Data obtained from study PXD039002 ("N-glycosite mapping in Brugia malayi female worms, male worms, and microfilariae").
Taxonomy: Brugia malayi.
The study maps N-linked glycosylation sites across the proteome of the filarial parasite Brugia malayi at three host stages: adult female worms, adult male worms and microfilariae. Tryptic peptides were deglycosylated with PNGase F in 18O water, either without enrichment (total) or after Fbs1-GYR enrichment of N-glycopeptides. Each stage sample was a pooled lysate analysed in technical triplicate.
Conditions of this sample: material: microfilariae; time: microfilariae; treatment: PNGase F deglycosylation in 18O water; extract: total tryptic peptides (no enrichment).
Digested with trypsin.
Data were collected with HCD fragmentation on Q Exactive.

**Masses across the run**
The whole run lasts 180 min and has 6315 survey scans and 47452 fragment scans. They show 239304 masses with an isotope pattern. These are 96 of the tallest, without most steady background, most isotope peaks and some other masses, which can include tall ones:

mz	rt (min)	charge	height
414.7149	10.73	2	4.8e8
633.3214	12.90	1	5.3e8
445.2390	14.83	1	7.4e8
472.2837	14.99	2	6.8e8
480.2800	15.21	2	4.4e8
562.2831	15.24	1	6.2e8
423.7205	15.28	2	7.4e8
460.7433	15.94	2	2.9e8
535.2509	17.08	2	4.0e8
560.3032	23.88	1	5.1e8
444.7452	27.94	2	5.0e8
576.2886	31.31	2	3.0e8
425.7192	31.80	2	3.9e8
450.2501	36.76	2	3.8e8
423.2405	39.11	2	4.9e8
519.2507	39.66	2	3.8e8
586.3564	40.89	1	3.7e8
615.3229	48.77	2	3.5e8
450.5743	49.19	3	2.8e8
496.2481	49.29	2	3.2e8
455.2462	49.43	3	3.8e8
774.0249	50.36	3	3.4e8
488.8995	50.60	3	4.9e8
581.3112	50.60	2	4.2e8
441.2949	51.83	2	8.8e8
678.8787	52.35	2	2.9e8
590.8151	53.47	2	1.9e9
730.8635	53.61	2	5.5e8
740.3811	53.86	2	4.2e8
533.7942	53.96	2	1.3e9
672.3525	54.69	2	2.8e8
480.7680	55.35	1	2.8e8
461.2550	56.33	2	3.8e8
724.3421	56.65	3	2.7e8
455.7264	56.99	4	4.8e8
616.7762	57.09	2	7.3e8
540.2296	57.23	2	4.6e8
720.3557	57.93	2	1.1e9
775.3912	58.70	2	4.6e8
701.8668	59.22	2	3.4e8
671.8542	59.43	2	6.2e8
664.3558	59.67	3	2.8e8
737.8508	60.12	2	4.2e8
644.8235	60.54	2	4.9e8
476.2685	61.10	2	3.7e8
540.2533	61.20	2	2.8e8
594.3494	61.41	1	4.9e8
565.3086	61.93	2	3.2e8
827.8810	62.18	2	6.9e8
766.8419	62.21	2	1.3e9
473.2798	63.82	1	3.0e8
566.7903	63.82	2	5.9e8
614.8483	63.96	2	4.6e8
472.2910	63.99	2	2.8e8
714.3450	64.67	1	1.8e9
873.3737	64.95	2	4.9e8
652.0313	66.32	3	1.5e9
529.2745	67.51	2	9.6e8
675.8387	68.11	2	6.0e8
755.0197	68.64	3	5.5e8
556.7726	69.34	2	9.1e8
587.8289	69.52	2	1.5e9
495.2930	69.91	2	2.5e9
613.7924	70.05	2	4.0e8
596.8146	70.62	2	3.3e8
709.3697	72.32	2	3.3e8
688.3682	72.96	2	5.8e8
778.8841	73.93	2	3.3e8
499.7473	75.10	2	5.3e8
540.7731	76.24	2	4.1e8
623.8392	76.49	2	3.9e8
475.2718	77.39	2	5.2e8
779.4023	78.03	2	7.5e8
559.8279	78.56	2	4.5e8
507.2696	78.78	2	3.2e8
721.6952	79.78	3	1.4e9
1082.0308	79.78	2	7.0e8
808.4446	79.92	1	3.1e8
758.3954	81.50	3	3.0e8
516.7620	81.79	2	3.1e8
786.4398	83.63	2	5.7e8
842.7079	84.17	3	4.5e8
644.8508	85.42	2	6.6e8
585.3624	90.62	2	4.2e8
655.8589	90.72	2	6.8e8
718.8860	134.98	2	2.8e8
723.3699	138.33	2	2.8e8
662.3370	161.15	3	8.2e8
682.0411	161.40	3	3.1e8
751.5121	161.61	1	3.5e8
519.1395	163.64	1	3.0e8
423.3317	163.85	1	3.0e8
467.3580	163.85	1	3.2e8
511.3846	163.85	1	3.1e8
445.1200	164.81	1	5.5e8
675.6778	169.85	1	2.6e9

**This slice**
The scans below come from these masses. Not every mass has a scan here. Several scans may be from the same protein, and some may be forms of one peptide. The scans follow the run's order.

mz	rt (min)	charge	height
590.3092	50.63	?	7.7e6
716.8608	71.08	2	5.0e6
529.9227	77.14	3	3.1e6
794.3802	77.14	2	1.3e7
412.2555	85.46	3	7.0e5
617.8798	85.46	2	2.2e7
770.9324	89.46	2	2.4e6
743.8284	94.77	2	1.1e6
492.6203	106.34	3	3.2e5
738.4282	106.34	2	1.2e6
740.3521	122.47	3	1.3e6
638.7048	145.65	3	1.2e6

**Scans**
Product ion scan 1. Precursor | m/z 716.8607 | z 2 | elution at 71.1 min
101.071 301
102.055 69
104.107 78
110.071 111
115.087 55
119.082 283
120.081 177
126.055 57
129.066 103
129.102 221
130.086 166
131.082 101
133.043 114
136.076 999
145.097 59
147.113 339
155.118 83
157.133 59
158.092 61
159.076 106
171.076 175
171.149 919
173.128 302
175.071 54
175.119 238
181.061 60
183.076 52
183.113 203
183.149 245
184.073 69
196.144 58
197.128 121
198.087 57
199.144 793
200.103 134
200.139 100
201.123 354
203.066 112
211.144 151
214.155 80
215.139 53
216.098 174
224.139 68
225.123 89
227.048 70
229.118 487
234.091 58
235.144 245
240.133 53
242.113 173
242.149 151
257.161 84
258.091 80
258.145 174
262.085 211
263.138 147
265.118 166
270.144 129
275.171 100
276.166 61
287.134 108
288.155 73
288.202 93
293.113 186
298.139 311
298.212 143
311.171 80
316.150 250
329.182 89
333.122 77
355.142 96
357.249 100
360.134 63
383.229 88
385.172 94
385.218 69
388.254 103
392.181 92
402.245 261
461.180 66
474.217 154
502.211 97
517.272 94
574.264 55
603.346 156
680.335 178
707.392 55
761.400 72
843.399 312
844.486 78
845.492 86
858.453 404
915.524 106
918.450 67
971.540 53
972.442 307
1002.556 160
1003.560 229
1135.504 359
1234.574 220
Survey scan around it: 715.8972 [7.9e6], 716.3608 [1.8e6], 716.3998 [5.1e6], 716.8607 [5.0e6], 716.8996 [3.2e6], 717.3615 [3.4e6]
Candidate: VVVYEYYDNLR (prob. 99%)
Annotation:
- imm E, 102.055
- imm Y, 136.076
- y1-NH3, 158.092
- a2, 171.149
- y1, 175.119
- b2, 199.144
- y2, 288.202
- b3, 298.212
- y3-NH3, 385.218
- VYE internal, 392.181
- y3, 402.245
- y4, 517.272
- y5, 680.335
- y6, 843.399
- y7, 972.442
- y8, 1135.504
- y9, 1234.574

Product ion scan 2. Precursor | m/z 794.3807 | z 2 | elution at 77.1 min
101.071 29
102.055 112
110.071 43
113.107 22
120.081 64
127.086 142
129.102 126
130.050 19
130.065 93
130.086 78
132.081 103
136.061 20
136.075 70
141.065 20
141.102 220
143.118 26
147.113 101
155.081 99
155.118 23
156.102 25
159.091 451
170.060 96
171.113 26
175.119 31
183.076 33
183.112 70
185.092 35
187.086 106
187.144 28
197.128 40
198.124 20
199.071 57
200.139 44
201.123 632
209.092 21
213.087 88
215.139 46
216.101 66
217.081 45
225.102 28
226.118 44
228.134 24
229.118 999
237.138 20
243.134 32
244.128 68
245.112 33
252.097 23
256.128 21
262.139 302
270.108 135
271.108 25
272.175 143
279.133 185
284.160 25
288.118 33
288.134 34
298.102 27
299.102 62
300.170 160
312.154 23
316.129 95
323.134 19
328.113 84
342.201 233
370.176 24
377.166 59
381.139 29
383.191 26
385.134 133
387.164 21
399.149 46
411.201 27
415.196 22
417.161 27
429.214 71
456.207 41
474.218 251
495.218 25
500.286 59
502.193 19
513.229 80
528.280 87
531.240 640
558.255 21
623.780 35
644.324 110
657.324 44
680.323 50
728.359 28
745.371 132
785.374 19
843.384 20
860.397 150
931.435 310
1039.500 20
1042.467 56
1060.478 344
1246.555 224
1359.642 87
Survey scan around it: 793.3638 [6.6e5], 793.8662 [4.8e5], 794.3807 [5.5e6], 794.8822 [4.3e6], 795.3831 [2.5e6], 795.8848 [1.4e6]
Candidate: VELWEADTIGPDDK (prob. 99%)
Annotation:
- imm E, 102.055
- GP-CO internal, 127.086
- y1-H2O, 129.102
- y1-NH3, 130.086
- IG-CO internal, 143.118
- y1, 147.113
- GP internal, 155.081
- imm W, 159.091
- IG internal, 171.113
- PD-CO internal, 185.092
- TI-CO internal, 187.144
- TI-H2O internal, 197.128
- DT-H2O internal, 199.071
- a2, 201.123
- PD internal, 213.087
- TI internal, 215.139
- DT internal, 217.081
- b2, 229.118
- EL internal, 243.134
- y2-H2O, 244.128
- y2-NH3, 245.112
- y2, 262.139
- GPD internal, 270.108
- LW-CO internal, 272.175
- ADT internal, 288.118
- WE-CO internal, 288.134
- LW internal, 300.170
- WE internal, 316.129
- PDD internal, 328.113
- b3, 342.201
- y3, 377.166
- IGPD internal, 383.191
- GPDD internal, 385.134
- WEA internal, 387.164
- ELW-H2O internal, 411.201
- EADT internal, 417.161
- ELW internal, 429.214
- y4-H2O, 456.207
- y4, 474.218
- a4, 500.286
- WEAD internal, 502.193
- y5-H2O, 513.229
- b4, 528.280
- y5, 531.240
- ELWE internal, 558.255
- y11++, 623.780
- y6, 644.324
- b5, 657.324
- y12++, 680.323
- b6, 728.359
- y7, 745.371
- precursor-H2O++, 785.374
- b7, 843.384
- y8, 860.397
- y9, 931.435
- b9-H2O, 1039.500
- y10-H2O, 1042.467
- y10, 1060.478
- y11, 1246.555
- y12, 1359.642

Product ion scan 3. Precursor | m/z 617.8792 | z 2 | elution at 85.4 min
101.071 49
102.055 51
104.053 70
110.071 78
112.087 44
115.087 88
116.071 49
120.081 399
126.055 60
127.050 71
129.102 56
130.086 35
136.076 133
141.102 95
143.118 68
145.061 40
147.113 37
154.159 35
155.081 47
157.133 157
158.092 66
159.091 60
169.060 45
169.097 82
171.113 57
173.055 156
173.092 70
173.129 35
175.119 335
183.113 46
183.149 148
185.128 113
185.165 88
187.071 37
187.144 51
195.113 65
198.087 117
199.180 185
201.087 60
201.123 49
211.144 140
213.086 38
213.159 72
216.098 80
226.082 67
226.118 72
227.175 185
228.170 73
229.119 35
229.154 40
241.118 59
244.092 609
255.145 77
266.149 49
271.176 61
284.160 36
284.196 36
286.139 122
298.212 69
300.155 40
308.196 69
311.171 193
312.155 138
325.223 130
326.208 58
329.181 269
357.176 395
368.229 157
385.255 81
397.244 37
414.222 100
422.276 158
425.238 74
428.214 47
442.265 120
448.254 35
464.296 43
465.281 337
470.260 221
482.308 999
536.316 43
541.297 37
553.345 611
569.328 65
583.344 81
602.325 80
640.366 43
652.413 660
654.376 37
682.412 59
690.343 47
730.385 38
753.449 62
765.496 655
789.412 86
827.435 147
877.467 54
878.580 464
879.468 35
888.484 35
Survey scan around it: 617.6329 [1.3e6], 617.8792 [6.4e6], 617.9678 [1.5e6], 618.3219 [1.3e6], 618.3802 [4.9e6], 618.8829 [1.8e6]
Candidate: GDAIILVAPPLR (prob. 99%)
Annotation:
- imm R-NH3, 112.087
- AP-CO internal, 141.102
- VA-CO internal, 143.118
- a2, 145.061
- AI-CO internal, 157.133
- y1-NH3, 158.092
- AP internal, 169.097
- VA internal, 171.113
- b2, 173.055
- y1, 175.119
- PL-CO internal, 183.149
- AI internal, 185.128
- LV-CO internal, 185.165
- DA internal, 187.071
- PP internal, 195.113
- II-CO internal, 199.180
- PL internal, 211.144
- LV internal, 213.159
- a3, 216.098
- b3-H2O, 226.082
- II internal, 227.175
- b3, 244.092
- APP internal, 266.149
- y2-NH3, 271.176
- LVA internal, 284.196
- AII internal, 298.212
- DAI internal, 300.155
- PPL internal, 308.196
- a4, 329.181
- b4, 357.176
- y3-NH3, 368.229
- y3, 385.255
- a5, 442.265
- y4-H2O, 464.296
- y4-NH3, 465.281
- b5, 470.260
- y4, 482.308
- y5-NH3, 536.316
- y5, 553.345
- b6, 583.344
- y6, 652.413
- b7, 682.412
- b8, 753.449
- y7, 765.496
- y8, 878.580

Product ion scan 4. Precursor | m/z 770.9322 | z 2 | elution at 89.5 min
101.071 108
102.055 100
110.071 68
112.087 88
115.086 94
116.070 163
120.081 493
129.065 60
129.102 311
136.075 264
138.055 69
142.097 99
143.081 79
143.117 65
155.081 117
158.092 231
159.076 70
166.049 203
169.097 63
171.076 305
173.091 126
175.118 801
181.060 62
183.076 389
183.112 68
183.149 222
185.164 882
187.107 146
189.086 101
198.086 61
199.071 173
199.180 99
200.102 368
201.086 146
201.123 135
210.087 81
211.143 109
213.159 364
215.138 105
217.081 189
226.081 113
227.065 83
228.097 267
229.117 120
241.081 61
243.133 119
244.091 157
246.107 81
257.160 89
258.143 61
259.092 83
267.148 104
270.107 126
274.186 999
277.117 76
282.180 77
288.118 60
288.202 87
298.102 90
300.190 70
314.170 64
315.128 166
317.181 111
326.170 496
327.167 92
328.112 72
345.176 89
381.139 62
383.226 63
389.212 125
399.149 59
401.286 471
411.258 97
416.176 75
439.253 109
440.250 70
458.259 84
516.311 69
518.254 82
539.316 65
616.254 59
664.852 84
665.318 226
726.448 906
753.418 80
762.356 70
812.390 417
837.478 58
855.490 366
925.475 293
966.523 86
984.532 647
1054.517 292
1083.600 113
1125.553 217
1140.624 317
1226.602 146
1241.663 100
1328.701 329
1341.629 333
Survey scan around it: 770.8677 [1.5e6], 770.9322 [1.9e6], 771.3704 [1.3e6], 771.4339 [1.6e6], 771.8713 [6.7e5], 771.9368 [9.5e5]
Candidate: IVSTGVEEPLDLIR (prob. 99%)
Annotation:
- imm E, 102.055
- imm R-NH3, 112.087
- y1-NH3, 158.092
- y1, 175.118
- a2, 185.164
- b2, 213.159
- STG-H2O internal, 228.097
- STG internal, 246.107
- TGV internal, 258.143
- b3-H2O, 282.180
- y2, 288.202
- b3, 300.190
- PLD internal, 326.170
- VSTG internal, 345.176
- b4-H2O, 383.226
- y3, 401.286
- PLDL internal, 439.253
- b5-H2O, 440.250
- b5, 458.259
- y4, 516.311
- b6-H2O, 539.316
- y12++, 664.852
- y6, 726.448
- y7-H2O, 837.478
- y7, 855.490
- y8-H2O, 966.523
- y8, 984.532
- y9, 1083.600
- y10, 1140.624
- y11, 1241.663
- y12, 1328.701

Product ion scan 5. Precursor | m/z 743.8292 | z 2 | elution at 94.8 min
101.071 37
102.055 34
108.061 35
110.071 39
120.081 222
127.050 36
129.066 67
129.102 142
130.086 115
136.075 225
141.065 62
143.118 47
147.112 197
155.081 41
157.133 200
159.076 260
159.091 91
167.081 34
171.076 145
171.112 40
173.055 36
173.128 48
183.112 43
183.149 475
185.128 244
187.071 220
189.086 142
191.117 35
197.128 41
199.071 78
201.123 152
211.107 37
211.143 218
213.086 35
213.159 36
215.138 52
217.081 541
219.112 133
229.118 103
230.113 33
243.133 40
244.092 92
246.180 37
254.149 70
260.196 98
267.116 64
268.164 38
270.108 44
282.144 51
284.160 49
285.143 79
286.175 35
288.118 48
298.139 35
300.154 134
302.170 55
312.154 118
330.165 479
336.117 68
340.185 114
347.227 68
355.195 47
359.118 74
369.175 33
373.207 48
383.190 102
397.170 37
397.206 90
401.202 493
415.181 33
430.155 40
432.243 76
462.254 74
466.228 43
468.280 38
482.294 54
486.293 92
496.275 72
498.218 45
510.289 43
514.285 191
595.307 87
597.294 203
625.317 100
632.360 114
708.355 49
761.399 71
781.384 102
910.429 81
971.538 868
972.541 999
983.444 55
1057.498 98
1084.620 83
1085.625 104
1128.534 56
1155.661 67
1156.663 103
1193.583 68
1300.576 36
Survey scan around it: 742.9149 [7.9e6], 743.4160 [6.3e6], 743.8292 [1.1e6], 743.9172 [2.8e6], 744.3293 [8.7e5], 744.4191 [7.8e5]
Candidate: DAGDAFEWYGDLK (prob. 99%)
Annotation:
- imm E, 102.055
- imm F, 120.081
- y1-H2O, 129.102
- y1-NH3, 130.086
- imm Y, 136.075
- y1, 147.112
- a2, 159.076
- imm W, 159.091
- b2, 187.071
- b3, 244.092
- y2, 260.196
- b4, 359.118
- b5, 430.155
- y4, 432.243
- y5, 595.307
- y6, 781.384
- y7, 910.429
- y8, 1057.498
- y9, 1128.534
- y11, 1300.576
Apparently also in the isolation window: TDIALPIEGLDTVK (2+), giving b2 217.081, y2 246.180, b3 330.165, y3 347.227, b4 401.202, y4 462.254, b5 514.285, y6 632.360, y7 761.399, y9 971.538, y10 1084.620, y11 1155.661

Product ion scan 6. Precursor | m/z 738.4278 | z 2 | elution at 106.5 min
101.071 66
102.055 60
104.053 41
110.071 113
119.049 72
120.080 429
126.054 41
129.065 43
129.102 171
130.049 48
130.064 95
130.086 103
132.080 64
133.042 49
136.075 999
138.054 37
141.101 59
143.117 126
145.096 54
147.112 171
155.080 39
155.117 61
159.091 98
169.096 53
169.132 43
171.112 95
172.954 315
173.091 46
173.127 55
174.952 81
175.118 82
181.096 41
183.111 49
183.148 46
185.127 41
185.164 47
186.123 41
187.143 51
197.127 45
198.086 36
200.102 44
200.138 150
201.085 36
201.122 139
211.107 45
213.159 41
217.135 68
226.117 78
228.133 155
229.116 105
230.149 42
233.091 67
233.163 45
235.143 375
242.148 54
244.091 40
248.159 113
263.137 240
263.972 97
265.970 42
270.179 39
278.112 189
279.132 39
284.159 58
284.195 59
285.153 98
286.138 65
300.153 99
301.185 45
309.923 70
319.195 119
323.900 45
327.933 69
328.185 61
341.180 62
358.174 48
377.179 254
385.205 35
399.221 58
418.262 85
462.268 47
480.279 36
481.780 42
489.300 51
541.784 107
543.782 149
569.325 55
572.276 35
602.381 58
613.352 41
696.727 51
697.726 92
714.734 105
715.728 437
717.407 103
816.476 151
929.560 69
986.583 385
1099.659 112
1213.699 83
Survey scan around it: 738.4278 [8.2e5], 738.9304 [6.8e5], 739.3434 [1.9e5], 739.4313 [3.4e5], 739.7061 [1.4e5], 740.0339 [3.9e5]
Candidate: VYNLGLVDLAVATK (prob. 99%)
Annotation:
- y1-H2O, 129.102
- y1-NH3, 130.086
- imm Y, 136.075
- y1, 147.112
- y2-H2O, 230.149
- a2, 235.143
- AVA internal, 242.148
- y2, 248.159
- b2, 263.137
- GLV internal, 270.179
- LGL internal, 284.195
- NLG internal, 285.153
- DLA internal, 300.153
- y3-H2O, 301.185
- y3, 319.195
- LVD internal, 328.185
- b3, 377.179
- GLVD internal, 385.205
- VDLA internal, 399.221
- y4, 418.262
- y5, 489.300
- y6, 602.381
- y7, 717.407
- y8, 816.476
- y9, 929.560
- y10, 986.583
- y11, 1099.659
- y12, 1213.699

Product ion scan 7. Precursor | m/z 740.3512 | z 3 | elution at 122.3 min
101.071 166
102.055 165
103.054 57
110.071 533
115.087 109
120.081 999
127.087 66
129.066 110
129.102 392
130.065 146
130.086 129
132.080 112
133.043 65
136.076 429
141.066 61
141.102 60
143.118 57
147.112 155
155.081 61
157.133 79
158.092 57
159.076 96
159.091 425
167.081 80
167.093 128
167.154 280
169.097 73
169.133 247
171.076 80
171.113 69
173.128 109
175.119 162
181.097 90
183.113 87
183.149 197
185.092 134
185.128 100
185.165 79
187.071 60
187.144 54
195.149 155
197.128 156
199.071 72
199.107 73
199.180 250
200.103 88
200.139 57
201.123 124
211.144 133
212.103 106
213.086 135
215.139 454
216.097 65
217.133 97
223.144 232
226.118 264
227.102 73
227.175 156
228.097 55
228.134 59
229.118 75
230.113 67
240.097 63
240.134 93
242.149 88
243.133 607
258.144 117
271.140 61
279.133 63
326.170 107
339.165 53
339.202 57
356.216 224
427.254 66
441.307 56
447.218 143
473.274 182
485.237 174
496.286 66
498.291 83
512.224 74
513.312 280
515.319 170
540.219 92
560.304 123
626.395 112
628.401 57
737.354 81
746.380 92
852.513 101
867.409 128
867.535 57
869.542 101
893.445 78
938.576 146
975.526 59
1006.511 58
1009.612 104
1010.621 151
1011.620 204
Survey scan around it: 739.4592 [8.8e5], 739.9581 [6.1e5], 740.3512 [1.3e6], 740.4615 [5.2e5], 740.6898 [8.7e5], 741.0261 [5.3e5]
Candidate: no confident match
Part of the spectrum fits: LELIAAQIIPQIR (2+), giving y1 175.119, b2 243.133, b3 356.216, y4 513.312, y5 626.395, b8 852.513, y8 938.576, y9 1009.612

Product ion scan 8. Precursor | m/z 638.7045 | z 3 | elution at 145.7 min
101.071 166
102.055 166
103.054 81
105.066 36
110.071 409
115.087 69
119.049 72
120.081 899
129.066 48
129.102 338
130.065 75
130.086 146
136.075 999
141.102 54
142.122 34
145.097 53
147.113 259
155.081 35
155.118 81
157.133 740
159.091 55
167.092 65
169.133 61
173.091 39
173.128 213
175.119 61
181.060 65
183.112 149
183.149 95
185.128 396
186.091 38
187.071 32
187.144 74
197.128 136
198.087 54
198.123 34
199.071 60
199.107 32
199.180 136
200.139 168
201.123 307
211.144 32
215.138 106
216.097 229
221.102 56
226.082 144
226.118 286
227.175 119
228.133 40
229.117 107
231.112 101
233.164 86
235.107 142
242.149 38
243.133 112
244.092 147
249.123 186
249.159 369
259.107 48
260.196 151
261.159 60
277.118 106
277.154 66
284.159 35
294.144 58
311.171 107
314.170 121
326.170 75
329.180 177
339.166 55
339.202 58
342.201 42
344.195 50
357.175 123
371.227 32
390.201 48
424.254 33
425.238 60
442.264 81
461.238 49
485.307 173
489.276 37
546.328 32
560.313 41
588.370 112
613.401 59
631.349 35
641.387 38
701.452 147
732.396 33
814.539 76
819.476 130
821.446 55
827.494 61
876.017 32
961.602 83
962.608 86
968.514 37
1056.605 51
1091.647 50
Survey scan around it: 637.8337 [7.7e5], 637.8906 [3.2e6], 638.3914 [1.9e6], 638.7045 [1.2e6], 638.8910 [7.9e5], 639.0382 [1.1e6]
Candidate: YLENILIDIVDKPQIK (prob. 99%)
Annotation:
- imm Q, 101.071
- imm E, 102.055
- y1-H2O, 129.102
- y1-NH3, 130.086
- imm Y, 136.075
- y1, 147.113
- a2, 249.159
- y2, 260.196
- b2, 277.154
- LEN-H2O internal, 339.166
- PQI internal, 339.202
- LID internal, 342.201
- LEN internal, 357.175
- y3-NH3, 371.227
- y4, 485.307
- y5, 613.401
- y11++, 641.387
- y14++, 819.476
- y7, 827.494
- y15++, 876.017
Apparently also in the isolation window: ALEFIISQILK (2+), giving b2 185.128, b3 314.170, b4 461.238, y5 588.370, y6 701.452, y7 814.539, y8 961.602

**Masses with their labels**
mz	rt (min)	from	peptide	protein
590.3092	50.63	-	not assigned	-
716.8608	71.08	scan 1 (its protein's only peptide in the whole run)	VVVYEYYDNLR	bma-npp-18 (rests on one peptide)
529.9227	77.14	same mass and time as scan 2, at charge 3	VELWEADTIGPDDK	bma-ttr-17.3
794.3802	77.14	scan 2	VELWEADTIGPDDK	bma-ttr-17.3
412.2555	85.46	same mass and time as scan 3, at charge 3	GDAIILVAPPLR	bma-lsm-3
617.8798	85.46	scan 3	GDAIILVAPPLR	bma-lsm-3
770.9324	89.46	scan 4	IVSTGVEEPLDLIR	bma-lsm-3
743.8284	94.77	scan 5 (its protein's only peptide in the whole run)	DAGDAFEWYGDLK	Bm1866 (A0A0H5SP88) (rests on one peptide)
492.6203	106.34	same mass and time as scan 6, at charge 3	VYNLGLVDLAVATK	bma-ttr-17.3
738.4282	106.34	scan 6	VYNLGLVDLAVATK	bma-ttr-17.3
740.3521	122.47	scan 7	not assigned	-
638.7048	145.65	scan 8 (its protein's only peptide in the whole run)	YLENILIDIVDKPQIK	Bma-puf-12 (rests on one peptide)

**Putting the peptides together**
- Scans 2 and 6: 2 peptides of Bm9052 (bma-ttr-17.3, A0A0J9XPB8). These scans cover residues 44-57 and 116-129 of its 136 residues.
- Scans 3 and 4: 2 peptides of U6 snRNA-associated Sm-like protein LSm3 (bma-lsm-3, A0A0H5S714). These scans cover residues 29-42 and 109-120 of its 122 residues.